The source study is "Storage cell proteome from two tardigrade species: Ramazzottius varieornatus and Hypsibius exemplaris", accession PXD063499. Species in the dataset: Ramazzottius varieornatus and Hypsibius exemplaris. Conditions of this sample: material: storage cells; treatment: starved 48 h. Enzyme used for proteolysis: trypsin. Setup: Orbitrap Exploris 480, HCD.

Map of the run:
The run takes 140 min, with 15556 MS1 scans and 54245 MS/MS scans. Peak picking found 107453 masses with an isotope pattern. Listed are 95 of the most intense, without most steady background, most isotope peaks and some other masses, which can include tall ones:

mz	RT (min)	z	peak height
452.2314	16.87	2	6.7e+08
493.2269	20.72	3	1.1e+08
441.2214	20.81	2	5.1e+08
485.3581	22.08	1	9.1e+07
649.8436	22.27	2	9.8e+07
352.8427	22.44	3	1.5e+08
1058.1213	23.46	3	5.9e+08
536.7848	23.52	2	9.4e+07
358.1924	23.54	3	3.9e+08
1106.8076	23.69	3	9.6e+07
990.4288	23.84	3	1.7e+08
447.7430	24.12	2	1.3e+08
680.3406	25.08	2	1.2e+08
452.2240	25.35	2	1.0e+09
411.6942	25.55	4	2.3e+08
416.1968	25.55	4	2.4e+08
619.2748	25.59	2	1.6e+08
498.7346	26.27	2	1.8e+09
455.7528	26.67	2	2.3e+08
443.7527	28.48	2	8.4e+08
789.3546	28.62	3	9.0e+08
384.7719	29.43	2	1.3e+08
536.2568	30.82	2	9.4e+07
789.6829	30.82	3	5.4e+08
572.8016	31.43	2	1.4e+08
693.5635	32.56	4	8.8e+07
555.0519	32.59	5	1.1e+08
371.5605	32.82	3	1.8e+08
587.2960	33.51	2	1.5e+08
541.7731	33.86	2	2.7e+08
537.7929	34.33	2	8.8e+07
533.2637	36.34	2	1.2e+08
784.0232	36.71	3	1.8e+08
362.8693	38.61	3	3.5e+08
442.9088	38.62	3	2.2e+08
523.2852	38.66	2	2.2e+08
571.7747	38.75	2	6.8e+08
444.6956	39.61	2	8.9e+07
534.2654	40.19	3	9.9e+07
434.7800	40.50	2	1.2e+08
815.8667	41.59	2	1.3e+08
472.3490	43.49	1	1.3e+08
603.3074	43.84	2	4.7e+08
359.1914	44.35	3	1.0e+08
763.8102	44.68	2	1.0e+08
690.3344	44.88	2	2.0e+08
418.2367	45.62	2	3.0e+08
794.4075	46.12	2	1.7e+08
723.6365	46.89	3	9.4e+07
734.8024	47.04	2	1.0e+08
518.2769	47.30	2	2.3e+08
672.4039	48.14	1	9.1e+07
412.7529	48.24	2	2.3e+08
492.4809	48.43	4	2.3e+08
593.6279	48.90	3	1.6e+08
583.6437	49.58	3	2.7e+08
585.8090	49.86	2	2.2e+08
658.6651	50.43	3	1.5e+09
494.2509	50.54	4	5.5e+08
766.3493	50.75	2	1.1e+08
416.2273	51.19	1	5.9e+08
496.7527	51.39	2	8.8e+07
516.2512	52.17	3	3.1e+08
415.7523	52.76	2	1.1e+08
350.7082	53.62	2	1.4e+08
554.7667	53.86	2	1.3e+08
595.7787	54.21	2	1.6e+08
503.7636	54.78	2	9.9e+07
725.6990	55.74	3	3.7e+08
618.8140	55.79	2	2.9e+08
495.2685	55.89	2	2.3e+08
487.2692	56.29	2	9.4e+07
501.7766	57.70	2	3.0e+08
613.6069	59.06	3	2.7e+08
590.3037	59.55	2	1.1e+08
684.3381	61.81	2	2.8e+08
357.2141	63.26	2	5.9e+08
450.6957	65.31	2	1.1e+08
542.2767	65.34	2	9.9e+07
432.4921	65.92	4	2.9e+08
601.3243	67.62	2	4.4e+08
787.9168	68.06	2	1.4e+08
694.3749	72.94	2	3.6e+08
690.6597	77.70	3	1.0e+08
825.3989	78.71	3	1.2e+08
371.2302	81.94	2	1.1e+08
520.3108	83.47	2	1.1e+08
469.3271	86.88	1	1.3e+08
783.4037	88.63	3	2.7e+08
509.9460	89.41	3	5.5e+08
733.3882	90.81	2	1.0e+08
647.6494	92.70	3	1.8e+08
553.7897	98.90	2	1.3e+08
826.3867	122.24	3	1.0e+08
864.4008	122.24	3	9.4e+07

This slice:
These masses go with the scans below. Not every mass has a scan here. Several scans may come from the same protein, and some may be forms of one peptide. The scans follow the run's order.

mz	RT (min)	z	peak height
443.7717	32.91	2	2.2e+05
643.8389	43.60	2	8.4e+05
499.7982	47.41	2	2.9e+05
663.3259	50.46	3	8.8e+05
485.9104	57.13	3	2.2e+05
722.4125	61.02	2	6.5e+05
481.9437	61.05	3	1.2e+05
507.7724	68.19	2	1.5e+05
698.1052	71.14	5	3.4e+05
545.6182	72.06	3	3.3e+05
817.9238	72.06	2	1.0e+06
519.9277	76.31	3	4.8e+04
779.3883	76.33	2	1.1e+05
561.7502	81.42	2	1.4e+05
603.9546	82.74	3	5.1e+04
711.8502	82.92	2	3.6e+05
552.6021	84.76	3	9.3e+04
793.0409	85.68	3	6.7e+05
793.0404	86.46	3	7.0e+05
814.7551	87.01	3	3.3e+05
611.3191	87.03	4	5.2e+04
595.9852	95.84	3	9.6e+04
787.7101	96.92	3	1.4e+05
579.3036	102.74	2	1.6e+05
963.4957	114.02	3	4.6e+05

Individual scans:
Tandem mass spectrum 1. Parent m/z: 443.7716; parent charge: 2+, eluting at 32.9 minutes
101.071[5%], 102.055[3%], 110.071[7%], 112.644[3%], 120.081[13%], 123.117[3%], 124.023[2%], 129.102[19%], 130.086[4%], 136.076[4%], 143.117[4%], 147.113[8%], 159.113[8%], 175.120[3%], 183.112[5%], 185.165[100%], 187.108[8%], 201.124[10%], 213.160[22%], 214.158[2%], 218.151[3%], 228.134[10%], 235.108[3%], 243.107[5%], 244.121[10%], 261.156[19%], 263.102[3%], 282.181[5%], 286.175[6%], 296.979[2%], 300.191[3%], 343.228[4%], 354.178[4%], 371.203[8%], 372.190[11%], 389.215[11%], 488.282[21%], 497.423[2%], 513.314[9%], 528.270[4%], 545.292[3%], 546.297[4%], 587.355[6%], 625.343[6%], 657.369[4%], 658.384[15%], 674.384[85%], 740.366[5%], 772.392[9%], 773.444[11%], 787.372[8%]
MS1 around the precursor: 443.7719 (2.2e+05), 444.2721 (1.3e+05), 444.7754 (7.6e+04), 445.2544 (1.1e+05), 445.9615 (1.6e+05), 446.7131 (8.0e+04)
Peak annotations: imm Q at 101.071; y1-H2O+ at 129.102; y1-NH3+ at 130.086; y1+ at 147.113; internal-VS-CO at 159.113; a2+ at 185.165; internal-VS at 187.108; b2+ at 213.160; internal-VQ at 228.134; internal-QN at 243.107; y2+ at 261.156; b3-H2O+ at 282.181; internal-VSV at 286.175; b3+ at 300.191; y3-H2O+ at 371.203; y3-NH3+ at 372.190; y3+ at 389.215; y4+ at 488.282; y5+ at 587.355; y6+ at 674.384
Proposed sequence: LVSVVQNK [0.99]

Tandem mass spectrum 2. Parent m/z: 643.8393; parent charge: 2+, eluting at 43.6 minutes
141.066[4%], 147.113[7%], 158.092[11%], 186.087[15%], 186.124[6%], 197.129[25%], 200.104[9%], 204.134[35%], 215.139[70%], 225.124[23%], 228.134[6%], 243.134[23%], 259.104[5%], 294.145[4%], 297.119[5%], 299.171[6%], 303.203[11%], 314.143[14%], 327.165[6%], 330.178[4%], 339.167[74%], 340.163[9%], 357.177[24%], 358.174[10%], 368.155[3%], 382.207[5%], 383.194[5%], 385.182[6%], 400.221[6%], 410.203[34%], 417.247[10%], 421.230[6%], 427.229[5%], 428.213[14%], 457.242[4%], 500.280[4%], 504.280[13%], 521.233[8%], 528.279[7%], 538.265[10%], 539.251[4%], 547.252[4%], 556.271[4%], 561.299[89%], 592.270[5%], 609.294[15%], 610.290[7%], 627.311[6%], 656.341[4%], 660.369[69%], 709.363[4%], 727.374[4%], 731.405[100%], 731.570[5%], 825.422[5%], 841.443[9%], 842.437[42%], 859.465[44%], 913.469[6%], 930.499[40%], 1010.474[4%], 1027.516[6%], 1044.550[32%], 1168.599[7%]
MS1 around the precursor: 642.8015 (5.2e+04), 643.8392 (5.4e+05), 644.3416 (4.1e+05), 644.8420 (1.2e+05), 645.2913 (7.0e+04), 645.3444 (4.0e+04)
Peak annotations: y1+ at 147.113; internal-NA-CO at 158.092; internal-NA at 186.087; y2-H2O+ at 186.124; internal-AQ at 200.104; y2+ at 204.134; a2+ at 215.139; b2-H2O+ at 225.124; internal-LN at 228.134; b2+ at 243.134; internal-GSN at 259.104; internal-LNA at 299.171; y3+ at 303.203; b3-H2O+ at 339.167; b3+ at 357.177; internal-VGSN at 358.174; internal-NAQA at 385.182; y4-NH3+ at 400.221; b4-H2O+ at 410.203; y4+ at 417.247; y9-H2O++ at 421.230; internal-LNAQ at 427.229; b4+ at 428.213; y10-NH3++ at 457.242; y5+ at 504.280; a5+ at 528.279; b5-H2O+ at 538.265; b5-NH3+ at 539.251; b5+ at 556.271; y6+ at 561.299; b6-H2O+ at 609.294; b6-NH3+ at 610.290; b6+ at 627.311; y7+ at 660.369; y8+ at 731.405; y9-NH3+ at 842.437; y9+ at 859.465; y10-NH3+ at 913.469; y10+ at 930.499; y11-NH3+ at 1027.516; y11+ at 1044.550
Proposed sequence: ELNAQAVGSNVGK [0.99]

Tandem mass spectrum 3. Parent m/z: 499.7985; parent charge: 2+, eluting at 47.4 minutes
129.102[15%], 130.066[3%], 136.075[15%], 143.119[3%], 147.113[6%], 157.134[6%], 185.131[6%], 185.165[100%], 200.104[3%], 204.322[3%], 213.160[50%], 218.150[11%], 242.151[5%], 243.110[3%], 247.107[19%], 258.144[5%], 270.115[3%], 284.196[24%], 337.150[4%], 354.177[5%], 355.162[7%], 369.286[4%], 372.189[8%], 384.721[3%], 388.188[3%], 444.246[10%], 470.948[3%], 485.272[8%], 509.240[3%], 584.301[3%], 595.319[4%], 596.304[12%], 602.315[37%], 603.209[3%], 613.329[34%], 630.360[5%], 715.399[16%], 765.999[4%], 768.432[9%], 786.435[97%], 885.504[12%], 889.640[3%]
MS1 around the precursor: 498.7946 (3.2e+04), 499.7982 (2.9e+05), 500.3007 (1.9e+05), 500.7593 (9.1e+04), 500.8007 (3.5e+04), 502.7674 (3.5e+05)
Peak annotations: y1-H2O+ at 129.102; y1+ at 147.113; a2+ at 185.165; b2+ at 213.160; y2+ at 218.150; b3+ at 284.196; internal-GPEA at 355.162; y8-H2O++ at 384.721; y4+ at 444.246; y6-H2O+ at 584.301; y6+ at 602.315; y7+ at 715.399; y8-H2O+ at 768.432; y8+ at 786.435; y9+ at 885.504
Proposed sequence: IVALTGPEAK [0.99]

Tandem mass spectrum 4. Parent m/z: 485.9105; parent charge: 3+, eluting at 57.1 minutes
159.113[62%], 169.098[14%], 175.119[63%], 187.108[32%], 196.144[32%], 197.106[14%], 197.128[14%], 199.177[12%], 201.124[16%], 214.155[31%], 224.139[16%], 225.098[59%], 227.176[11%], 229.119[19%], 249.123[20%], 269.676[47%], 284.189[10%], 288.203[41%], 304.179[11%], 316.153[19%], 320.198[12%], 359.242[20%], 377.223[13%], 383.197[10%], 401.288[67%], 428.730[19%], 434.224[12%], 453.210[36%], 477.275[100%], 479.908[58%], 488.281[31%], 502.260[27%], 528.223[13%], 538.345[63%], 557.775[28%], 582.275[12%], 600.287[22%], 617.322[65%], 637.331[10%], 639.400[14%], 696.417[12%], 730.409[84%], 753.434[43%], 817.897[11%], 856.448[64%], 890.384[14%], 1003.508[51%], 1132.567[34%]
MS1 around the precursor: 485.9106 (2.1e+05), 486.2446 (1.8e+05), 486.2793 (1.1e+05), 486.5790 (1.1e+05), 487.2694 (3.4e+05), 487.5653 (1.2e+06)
Peak annotations: internal-SV-CO at 159.113; internal-SV-H2O at 169.098; y1+ at 175.119; internal-SV at 187.108; a2+ at 197.106; internal-VE-CO at 201.124; b2+ at 225.098; internal-LI at 227.176; internal-VE at 229.119; y4++ at 269.676; y2+ at 288.203; internal-SVE at 316.153; y5++ at 320.198; y7++ at 377.223; y3+ at 401.288; y8++ at 428.730; b4+ at 453.210; precursor-H2O+++ at 479.908; y9++ at 502.260; b10++ at 528.223; y4+ at 538.345; y10-H2O++ at 557.775; b5-H2O+ at 582.275; b5+ at 600.287; y5+ at 639.400; y6+ at 696.417; y7+ at 753.434; y8+ at 856.448; y9+ at 1003.508; y10+ at 1132.567
Proposed sequence: HSVEFCGGTHLIR [0.99]

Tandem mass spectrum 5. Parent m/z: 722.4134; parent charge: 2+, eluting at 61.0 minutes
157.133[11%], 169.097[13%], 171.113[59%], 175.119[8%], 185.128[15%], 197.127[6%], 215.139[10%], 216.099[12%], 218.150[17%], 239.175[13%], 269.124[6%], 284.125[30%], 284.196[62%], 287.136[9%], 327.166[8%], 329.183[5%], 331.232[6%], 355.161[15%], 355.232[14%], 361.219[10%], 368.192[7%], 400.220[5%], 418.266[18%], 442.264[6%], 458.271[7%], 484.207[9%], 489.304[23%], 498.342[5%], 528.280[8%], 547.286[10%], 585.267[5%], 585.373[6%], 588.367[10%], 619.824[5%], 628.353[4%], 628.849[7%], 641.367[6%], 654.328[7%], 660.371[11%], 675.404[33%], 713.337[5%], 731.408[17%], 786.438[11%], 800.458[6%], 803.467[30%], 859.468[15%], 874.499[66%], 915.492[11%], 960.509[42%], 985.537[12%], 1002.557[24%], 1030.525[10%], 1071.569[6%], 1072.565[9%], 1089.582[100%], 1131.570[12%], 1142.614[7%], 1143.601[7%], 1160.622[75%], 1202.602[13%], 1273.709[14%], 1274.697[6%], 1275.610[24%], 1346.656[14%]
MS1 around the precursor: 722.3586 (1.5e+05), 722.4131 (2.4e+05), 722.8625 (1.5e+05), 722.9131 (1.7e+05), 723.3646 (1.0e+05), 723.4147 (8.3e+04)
Peak annotations: internal-IA-CO at 157.133; b2+ at 171.113; internal-IA at 185.128; internal-SQ at 216.099; y2+ at 218.150; internal-ASQ-H2O at 269.124; b3+ at 284.196; internal-ASQ at 287.136; y3+ at 331.232; b4+ at 355.232; internal-IASQ at 400.220; y4+ at 418.266; b5+ at 442.264; y5+ at 489.304; y6+ at 588.367; y13-H2O++ at 628.353; y13-NH3++ at 628.849; b7+ at 641.367; y7+ at 675.404; y8-NH3+ at 786.438; y8+ at 803.467; y9+ at 874.499; y10-NH3+ at 985.537; y10+ at 1002.557; y11-H2O+ at 1071.569; y11-NH3+ at 1072.565; y11+ at 1089.582; y12-H2O+ at 1142.614; y12-NH3+ at 1143.601; y12+ at 1160.622; y13+ at 1273.709
Proposed sequence: AVIASQAQSVASIAK [0.99]
Apparently also in the isolation window: EIATDDSQSPLIR, 2+, precursor 722.87. Ions: y1+ at 175.119; y4+ at 498.342; y5+ at 585.373; y7+ at 800.458; y8+ at 915.492; y10+ at 1131.570; y11+ at 1202.602

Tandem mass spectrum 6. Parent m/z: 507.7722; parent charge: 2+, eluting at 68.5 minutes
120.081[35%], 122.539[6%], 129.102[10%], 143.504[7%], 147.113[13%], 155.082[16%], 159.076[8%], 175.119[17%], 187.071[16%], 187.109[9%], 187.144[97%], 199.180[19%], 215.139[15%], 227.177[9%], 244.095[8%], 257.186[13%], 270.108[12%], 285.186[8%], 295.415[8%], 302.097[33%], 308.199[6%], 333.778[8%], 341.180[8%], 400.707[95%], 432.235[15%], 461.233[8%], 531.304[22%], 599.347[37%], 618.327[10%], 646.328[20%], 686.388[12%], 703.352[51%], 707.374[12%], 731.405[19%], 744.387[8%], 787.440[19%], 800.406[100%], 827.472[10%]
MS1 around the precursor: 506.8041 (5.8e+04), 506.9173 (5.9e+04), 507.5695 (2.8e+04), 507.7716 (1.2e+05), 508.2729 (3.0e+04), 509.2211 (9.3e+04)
Peak annotations: internal-PG at 155.082; y1+ at 175.119; a2+ at 187.144; b2+ at 215.139; internal-PGD at 270.108; y7++ at 400.707; y3+ at 432.235; y4+ at 531.304; y5+ at 646.328; y6+ at 703.352; y7+ at 800.406
Proposed sequence: TLPGDVAWR [0.99]

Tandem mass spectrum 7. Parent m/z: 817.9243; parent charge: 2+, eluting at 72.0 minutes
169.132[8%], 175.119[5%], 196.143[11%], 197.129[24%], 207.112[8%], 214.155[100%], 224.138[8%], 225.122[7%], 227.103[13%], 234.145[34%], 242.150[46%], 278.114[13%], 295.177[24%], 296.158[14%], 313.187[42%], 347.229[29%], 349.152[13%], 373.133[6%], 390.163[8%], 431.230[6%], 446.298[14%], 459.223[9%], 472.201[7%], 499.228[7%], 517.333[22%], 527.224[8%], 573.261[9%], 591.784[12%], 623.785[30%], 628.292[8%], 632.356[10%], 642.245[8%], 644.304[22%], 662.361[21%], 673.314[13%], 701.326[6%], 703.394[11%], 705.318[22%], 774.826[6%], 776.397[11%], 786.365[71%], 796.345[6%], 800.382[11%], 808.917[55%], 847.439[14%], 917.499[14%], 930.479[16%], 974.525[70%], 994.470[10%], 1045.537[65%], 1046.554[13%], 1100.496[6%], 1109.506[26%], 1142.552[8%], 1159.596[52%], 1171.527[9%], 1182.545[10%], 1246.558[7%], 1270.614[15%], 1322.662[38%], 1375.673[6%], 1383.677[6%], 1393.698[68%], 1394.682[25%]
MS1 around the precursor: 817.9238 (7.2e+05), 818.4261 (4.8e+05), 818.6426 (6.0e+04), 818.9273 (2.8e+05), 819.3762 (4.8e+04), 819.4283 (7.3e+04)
Peak annotations: a2+ at 214.155; b2-H2O+ at 224.138; b2-NH3+ at 225.122; y2+ at 234.145; b2+ at 242.150; internal-YN at 278.114; b3-H2O+ at 295.177; b3-NH3+ at 296.158; b3+ at 313.187; y3+ at 347.229; internal-AYN at 349.152; internal-DADA at 373.133; y4+ at 446.298; b4-NH3+ at 459.223; y5+ at 517.333; y6+ at 632.356; b6-NH3+ at 644.304; b7-NH3+ at 701.326; y7+ at 703.394; precursor-H2O++ at 808.917; y9+ at 917.499; y10+ at 974.525; b11-H2O+ at 1100.496; y12+ at 1159.596; b13-H2O+ at 1270.614; y13+ at 1322.662; y14+ at 1393.698
Proposed sequence: QIAYNAGVDADAVISK [0.99]

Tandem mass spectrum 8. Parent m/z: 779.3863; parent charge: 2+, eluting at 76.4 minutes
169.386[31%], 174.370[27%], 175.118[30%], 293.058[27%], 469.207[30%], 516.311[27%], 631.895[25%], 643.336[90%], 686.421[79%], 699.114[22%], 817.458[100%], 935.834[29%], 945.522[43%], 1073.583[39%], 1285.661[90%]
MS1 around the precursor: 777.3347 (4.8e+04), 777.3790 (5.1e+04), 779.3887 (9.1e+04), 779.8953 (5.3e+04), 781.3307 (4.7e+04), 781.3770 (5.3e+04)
Peak annotations: y1+ at 175.118; internal-PDQQ at 469.207; y4+ at 516.311; y11++ at 643.336; y6+ at 686.421; y7+ at 817.458; y8+ at 945.522; y9+ at 1073.583; y11+ at 1285.661
Proposed sequence: ASNPDQQMGIDIIR [0.99]

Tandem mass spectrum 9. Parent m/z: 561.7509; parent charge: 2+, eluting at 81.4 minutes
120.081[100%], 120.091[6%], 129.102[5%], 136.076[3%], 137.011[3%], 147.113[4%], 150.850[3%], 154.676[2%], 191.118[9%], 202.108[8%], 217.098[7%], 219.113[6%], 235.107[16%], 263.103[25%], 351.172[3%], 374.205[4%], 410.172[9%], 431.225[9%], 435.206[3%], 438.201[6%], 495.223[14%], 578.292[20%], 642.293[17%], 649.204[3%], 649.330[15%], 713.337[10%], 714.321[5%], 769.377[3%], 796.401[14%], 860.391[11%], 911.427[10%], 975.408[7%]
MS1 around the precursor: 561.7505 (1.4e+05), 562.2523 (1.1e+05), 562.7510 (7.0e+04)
Peak annotations: imm F at 120.081; y1-H2O+ at 129.102; y1+ at 147.113; internal-FA-CO at 191.118; internal-FA at 219.113; a2+ at 235.107; b2+ at 263.103; y3+ at 351.172; y4-CH4SO+ at 374.205; b3+ at 410.172; y5-CH4SO+ at 431.225; y4+ at 438.201; y5+ at 495.223; y6-CH4SO+ at 578.292; y6+ at 642.293; y7-CH4SO+ at 649.330; y7+ at 713.337; y8-CH4SO+ at 796.401; y8+ at 860.391; y9-CH4SO+ at 911.427
Proposed sequence: FDFAFGSGM(ox)K [0.99]

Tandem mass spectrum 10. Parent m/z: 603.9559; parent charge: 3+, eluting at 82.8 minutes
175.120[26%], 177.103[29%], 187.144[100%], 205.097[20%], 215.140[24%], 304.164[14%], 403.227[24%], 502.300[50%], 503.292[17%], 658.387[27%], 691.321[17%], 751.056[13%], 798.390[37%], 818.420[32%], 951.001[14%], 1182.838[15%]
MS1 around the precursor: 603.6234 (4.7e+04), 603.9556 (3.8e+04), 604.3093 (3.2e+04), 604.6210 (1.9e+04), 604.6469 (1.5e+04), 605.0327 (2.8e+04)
Peak annotations: y1+ at 175.120; a2+ at 177.103; b2+ at 205.097; b3+ at 304.164; y3+ at 403.227; y4+ at 502.300; y6+ at 658.387; y7+ at 818.420
Proposed sequence: GFVEEAATGEC(cam)GVVLDR with an M+1 precursor [0.90]

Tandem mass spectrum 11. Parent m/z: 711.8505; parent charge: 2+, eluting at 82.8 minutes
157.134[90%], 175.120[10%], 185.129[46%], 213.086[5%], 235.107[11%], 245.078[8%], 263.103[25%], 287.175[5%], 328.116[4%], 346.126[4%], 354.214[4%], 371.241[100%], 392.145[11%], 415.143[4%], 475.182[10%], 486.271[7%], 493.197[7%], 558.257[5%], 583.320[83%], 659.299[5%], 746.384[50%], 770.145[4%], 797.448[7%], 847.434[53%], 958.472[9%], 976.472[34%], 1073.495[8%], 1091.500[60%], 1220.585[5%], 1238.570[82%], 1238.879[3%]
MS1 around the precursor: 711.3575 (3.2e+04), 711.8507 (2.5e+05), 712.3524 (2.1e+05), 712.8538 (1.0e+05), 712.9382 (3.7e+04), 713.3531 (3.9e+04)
Peak annotations: a2+ at 157.134; y1+ at 175.120; b2+ at 185.129; internal-PD at 213.086; internal-FD-CO at 235.107; internal-DE at 245.078; internal-FD at 263.103; internal-DET-H2O at 328.116; internal-DET at 346.126; y3-NH3+ at 354.214; y3+ at 371.241; internal-FDE at 392.145; y4+ at 486.271; internal-FDET at 493.197; b5-H2O+ at 558.257; y5+ at 583.320; b6-H2O+ at 659.299; y6+ at 746.384; y7+ at 847.434; y8-H2O+ at 958.472; y8+ at 976.472; y9-H2O+ at 1073.495; y9+ at 1091.500; y10+ at 1238.570
Proposed sequence: AIFDETYPDPVR [0.99]

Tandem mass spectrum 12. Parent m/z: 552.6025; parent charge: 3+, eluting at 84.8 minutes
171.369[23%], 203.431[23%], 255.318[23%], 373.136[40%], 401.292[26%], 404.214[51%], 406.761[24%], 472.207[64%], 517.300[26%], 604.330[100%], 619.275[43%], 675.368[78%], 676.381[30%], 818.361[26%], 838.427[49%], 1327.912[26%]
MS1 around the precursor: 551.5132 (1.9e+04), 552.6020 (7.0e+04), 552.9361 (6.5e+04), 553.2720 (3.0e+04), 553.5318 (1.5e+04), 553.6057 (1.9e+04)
Peak annotations: b3+ at 373.136; y4+ at 404.214; b4+ at 472.207; y5+ at 517.300; y6+ at 604.330; b5+ at 619.275; y7+ at 675.368; b7+ at 818.361; y8+ at 838.427
Proposed sequence: NEEVFAQYASLGEAK [0.99]

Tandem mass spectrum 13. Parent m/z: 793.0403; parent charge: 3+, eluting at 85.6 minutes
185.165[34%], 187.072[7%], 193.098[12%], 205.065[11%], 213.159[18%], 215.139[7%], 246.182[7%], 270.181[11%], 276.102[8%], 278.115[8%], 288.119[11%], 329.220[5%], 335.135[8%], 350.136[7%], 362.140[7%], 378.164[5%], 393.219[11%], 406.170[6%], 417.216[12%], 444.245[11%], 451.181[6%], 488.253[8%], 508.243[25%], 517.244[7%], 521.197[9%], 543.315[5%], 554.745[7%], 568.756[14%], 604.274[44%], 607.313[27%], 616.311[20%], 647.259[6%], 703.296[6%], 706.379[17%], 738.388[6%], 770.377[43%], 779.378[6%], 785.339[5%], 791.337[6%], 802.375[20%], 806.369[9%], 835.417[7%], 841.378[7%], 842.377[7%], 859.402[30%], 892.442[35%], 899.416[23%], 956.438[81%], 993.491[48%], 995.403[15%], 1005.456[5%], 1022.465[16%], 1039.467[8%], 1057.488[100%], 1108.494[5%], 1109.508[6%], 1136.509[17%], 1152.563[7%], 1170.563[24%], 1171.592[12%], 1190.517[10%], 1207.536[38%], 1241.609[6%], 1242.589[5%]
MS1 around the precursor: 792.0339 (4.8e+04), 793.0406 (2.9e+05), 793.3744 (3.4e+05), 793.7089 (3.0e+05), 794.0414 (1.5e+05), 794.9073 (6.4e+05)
Peak annotations: a2+ at 185.165; internal-GE at 187.072; internal-GM(ox) at 205.065; b2+ at 213.159; internal-LT at 215.139; y2+ at 246.182; b3+ at 270.181; internal-GM(ox)A at 276.102; internal-YN at 278.115; internal-TGE at 288.119; y3-CH4SO+ at 329.220; internal-GYN at 335.135; internal-EGY at 350.136; internal-VDM(ox) at 362.140; internal-YVD at 378.164; y3+ at 393.219; internal-GYNA at 406.170; b4+ at 417.216; y4-CH4SO+ at 444.245; internal-TGEY at 451.181; b5+ at 488.253; y4+ at 508.243; y5-CH4SO+ at 543.315; y5+ at 607.313; b6+ at 616.311; y6-CH4SO+ at 706.379; y6+ at 770.377; b8+ at 802.375; y7-CH4SO+ at 835.417; b9-H2O+ at 841.378; b9-NH3+ at 842.377; b9+ at 859.402; y8-CH4SO+ at 892.442; y7+ at 899.416; y8+ at 956.438; y9-CH4SO+ at 993.491; b10+ at 1022.465; y9-H2O+ at 1039.467; y9+ at 1057.488; b11+ at 1136.509; y10-H2O+ at 1152.563; y10+ at 1170.563; b12-NH3+ at 1190.517; b12+ at 1207.536; y11+ at 1241.609
Proposed sequence: VLGM(ox)AQGEGYNALTGEYVDM(ox)VK [0.99]

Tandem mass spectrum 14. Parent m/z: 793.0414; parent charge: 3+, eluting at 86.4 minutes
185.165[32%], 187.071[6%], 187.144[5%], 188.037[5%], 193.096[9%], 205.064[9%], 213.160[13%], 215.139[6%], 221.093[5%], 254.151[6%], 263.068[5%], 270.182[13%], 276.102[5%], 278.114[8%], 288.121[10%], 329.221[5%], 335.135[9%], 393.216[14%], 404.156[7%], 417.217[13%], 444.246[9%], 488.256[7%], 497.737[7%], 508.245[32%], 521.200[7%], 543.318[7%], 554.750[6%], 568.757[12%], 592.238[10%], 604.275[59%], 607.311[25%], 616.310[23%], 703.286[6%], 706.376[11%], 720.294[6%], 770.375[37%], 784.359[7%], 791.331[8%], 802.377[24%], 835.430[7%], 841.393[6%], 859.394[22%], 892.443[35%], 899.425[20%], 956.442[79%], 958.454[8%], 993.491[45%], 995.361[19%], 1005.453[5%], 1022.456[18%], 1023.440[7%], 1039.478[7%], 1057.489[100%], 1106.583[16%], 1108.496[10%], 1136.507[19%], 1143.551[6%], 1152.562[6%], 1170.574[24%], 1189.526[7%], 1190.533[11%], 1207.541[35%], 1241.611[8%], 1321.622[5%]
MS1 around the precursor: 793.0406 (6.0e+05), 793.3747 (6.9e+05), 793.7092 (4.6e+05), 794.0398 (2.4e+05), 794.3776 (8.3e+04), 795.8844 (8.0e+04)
Same precursor as scan 13. The peaks in common include that scan's y4+, y5+, y6+, y7+, y8+, y9+, y10+ and y11+.
Peak annotations: a2+ at 185.165; internal-GE at 187.071; internal-LT-CO at 187.144; internal-GY-CO at 193.096; internal-GM(ox) at 205.064; b2+ at 213.160; internal-LT at 215.139; internal-GY at 221.093; internal-DM(ox) at 263.068; b3+ at 270.182; internal-GM(ox)A at 276.102; internal-YN at 278.114; internal-TGE at 288.121; y3-CH4SO+ at 329.221; internal-GYN at 335.135; y3+ at 393.216; b4+ at 417.217; y4-CH4SO+ at 444.246; b5+ at 488.256; y4+ at 508.245; y5-CH4SO+ at 543.318; y5+ at 607.311; b6+ at 616.310; y6-CH4SO+ at 706.376; y6+ at 770.375; b8-H2O+ at 784.359; b8+ at 802.377; b9-H2O+ at 841.393; b9+ at 859.394; y8-CH4SO+ at 892.443; y7+ at 899.425; y8+ at 956.442; y9-CH4SO+ at 993.491; b10+ at 1022.456; y9-H2O+ at 1039.478; y9+ at 1057.489; b11+ at 1136.507; b12-CH4SO+ at 1143.551; y10-H2O+ at 1152.562; y10+ at 1170.574; b12-H2O+ at 1189.526; b12+ at 1207.541; y11+ at 1241.611
Proposed sequence: VLGM(ox)AQGEGYNALTGEYVDM(ox)VK [0.99]

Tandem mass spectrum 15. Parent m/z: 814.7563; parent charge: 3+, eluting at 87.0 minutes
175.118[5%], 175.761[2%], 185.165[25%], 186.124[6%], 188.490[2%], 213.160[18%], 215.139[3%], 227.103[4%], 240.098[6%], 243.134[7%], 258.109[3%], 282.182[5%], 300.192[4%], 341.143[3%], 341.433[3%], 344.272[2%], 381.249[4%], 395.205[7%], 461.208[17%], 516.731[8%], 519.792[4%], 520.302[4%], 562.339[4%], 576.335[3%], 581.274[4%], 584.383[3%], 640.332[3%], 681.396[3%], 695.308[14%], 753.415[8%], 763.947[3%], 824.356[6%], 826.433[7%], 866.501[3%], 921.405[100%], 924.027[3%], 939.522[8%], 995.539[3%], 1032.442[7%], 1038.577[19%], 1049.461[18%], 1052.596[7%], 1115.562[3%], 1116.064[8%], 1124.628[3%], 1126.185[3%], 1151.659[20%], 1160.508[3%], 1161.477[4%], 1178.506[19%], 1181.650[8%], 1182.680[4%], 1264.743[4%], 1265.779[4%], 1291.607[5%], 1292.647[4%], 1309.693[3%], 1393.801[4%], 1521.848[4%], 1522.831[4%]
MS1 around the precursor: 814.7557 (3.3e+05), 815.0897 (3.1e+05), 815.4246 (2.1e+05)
Peak annotations: y1+ at 175.118; a2+ at 185.165; internal-GK at 186.124; b2+ at 213.160; internal-EL-CO at 215.139; internal-PE at 227.103; internal-EQ-H2O at 240.098; internal-EL at 243.134; internal-EQ at 258.109; b3-H2O+ at 282.182; b3+ at 300.192; internal-PEN at 341.143; b4-H2O+ at 381.249; y3+ at 395.205; y8++ at 461.208; y9-NH3++ at 516.731; b10++ at 519.792; b11++ at 576.335; y5+ at 581.274; b6+ at 584.383; y6+ at 695.308; y7+ at 824.356; y8+ at 921.405; y9-NH3+ at 1032.442; b10+ at 1038.577; y9+ at 1049.461; y20++ at 1115.562; y20++ 13C at 1116.064; b11+ at 1151.659; y10-H2O+ at 1160.508; y10-NH3+ at 1161.477; y10+ at 1178.506; b12+ at 1264.743; y11+ at 1291.607; b13+ at 1393.801; b14+ at 1521.848
Proposed sequence: IVSVGKPVEELLEQPENGEGYR [0.99]

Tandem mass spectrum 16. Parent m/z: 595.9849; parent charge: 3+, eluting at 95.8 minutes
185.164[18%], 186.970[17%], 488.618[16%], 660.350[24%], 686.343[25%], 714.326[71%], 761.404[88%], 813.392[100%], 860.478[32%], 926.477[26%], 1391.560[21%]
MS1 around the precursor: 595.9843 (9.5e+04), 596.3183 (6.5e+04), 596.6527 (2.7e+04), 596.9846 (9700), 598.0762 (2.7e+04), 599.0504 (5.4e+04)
Peak annotations: y6+ at 660.350; b7+ at 714.326; y7+ at 761.404; b8+ at 813.392; y8+ at 860.478; b9+ at 926.477
Proposed sequence: SGHIGDFVIVTEEAIAK [0.90]

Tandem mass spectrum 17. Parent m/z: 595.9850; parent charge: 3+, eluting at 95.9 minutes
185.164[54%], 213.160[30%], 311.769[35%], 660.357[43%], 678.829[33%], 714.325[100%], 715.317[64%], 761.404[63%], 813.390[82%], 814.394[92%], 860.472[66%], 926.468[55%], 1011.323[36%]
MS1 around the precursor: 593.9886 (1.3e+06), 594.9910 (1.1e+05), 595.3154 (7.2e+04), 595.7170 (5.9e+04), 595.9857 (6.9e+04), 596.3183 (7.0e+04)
Same precursor as scan 16 and at about the same time. The peaks in common include that scan's b7+, b8+, b9+, y6+, y7+ and y8+.
Peak annotations: internal-VI-CO at 185.164; internal-VI at 213.160; y6+ at 660.357; b7+ at 714.325; y7+ at 761.404; b8+ at 813.390; y8+ at 860.472; b9+ at 926.468
Proposed sequence: SGHIGDFVIVTEEAIAK [0.90]

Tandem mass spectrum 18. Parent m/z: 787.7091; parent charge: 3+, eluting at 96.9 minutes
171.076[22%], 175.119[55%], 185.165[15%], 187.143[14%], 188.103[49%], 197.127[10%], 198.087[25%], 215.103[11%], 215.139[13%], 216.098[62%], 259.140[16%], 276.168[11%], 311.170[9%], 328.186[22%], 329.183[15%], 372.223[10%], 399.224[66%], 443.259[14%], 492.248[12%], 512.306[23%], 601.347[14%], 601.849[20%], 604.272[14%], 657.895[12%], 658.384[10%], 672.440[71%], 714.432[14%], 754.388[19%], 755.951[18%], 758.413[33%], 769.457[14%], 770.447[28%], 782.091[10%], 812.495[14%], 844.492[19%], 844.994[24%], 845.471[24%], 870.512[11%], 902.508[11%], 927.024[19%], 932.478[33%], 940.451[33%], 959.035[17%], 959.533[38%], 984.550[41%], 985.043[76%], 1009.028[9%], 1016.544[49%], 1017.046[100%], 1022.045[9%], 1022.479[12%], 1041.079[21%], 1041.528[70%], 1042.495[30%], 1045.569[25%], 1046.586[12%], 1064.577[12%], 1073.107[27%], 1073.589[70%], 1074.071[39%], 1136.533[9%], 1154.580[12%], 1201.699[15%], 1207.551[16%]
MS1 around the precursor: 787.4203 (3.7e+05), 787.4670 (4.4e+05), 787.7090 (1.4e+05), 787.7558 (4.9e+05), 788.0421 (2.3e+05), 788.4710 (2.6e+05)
Against scan 13, this peptide measures about 15.99 Da lighter. Shared peaks include scan 13's b10+, b11+ and b12+. Moved by the same mass: scan 13's y4+ to 492.248, y6+ to 754.388, y8+ to 940.451, y10+ to 1154.580.
Peak annotations: a2+ at 185.165; y4+ at 492.248; y6+ at 754.388; y8+ at 940.451; b10+ at 1022.479; b11+ at 1136.533; y10+ at 1154.580; b12+ at 1207.551
Proposed sequence: VLGM(ox)AQGEGYNALTGEYVDMVK [0.60]

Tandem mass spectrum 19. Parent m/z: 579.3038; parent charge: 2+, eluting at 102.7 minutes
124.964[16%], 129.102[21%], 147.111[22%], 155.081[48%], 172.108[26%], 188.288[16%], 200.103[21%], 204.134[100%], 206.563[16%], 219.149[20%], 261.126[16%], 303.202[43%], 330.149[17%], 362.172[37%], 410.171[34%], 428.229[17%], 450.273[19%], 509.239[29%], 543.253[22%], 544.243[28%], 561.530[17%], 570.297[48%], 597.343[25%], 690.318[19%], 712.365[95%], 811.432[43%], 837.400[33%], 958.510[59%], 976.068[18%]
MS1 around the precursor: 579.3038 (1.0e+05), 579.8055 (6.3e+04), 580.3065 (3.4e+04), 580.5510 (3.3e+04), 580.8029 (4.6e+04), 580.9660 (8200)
Peak annotations: y1-H2O+ at 129.102; y1+ at 147.111; a2+ at 172.108; b2+ at 200.103; y2+ at 204.134; y3+ at 303.202; b3-NH3+ at 330.149; internal-FVD at 362.172; internal-DFF at 410.171; b4-H2O+ at 428.229; y4+ at 450.273; internal-FVDF at 509.239; b5-H2O+ at 543.253; b5-NH3+ at 544.243; precursor-H2O++ at 570.297; y5+ at 597.343; b6-H2O+ at 690.318; y6+ at 712.365; y7+ at 811.432; b7-H2O+ at 837.400; y8+ at 958.510
Proposed sequence: QAFVDFFVGK [0.99]

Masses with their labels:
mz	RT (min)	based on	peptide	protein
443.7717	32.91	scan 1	LVSVVQNK	Alanine--tRNA ligase (A0A1D1W0P8)
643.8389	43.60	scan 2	ELNAQAVGSNVGK	Alanine--tRNA ligase (A0A1D1W0P8)
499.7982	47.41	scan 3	IVALTGPEAK	Alanine--tRNA ligase (A0A1D1W0P8)
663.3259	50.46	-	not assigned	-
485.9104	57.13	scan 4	HSVEFCGGTHLIR	Alanine--tRNA ligase (A0A1D1W0P8)
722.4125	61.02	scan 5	AVIASQAQSVASIAK	Alanine--tRNA ligase (A0A1D1W0P8)
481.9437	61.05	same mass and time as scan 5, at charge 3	AVIASQAQSVASIAK	Alanine--tRNA ligase (A0A1D1W0P8)
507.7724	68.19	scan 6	TLPGDVAWR	Alanine--tRNA ligase (A0A1D1W0P8)
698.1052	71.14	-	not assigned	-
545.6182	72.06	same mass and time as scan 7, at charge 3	QIAYNAGVDADAVISK	Heat shock protein 60 (A0A1D1VB57)
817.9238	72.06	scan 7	QIAYNAGVDADAVISK	Heat shock protein 60 (A0A1D1VB57)
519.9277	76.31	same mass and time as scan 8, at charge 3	ASNPDQQMGIDIIR	Heat shock protein 60 (A0A1D1VB57)
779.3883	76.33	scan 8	ASNPDQQMGIDIIR	Heat shock protein 60 (A0A1D1VB57)
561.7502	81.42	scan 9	FDFAFGSGM(ox)K	Alanine--tRNA ligase (A0A1D1W0P8)
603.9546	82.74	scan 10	GFVEEAATGEC(cam)GVVLDR with an M+1 precursor	Alanine--tRNA ligase (A0A1D1W0P8)
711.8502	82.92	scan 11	AIFDETYPDPVR	Alanine--tRNA ligase (A0A1D1W0P8)
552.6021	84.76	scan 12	NEEVFAQYASLGEAK	Alanine--tRNA ligase (A0A1D1W0P8)
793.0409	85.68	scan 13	VLGM(ox)AQGEGYNALTGEYVDM(ox)VK	Heat shock protein 60 (A0A1D1VB57)
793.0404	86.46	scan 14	VLGM(ox)AQGEGYNALTGEYVDM(ox)VK	Heat shock protein 60 (A0A1D1VB57)
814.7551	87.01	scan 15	IVSVGKPVEELLEQPENGEGYR	Alanine--tRNA ligase (A0A1D1W0P8)
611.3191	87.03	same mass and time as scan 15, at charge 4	IVSVGKPVEELLEQPENGEGYR	Alanine--tRNA ligase (A0A1D1W0P8)
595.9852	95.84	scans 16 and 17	SGHIGDFVIVTEEAIAK	Alanine--tRNA ligase (A0A1D1W0P8)
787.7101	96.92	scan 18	VLGM(ox)AQGEGYNALTGEYVDMVK (uncertain)	Heat shock protein 60 (A0A1D1VB57), if the peptide is right
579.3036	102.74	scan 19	QAFVDFFVGK	Alanine--tRNA ligase (A0A1D1W0P8)
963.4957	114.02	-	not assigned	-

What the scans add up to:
- Scans 1, 2, 3, 4, 5, 6, 9, 10, 11, 12, 15, 16, 17 and 19: 13 peptides of Alanine--tRNA ligase (RvY_15107-1, A0A1D1W0P8). These scans cover residues 12-21, 247-254, 405-413, 448-462, 519-535, 638-647, 665-679, 686-749, 754-763 and 942-954 of its 973 residues.
- Scans 7, 8, 13 and 14: 3 peptides of Heat shock protein 60 (RvY_09959-1, A0A1D1VB57). These scans cover residues 452-465 and 474-511 of its 575 residues. Scan 18 may belong here too.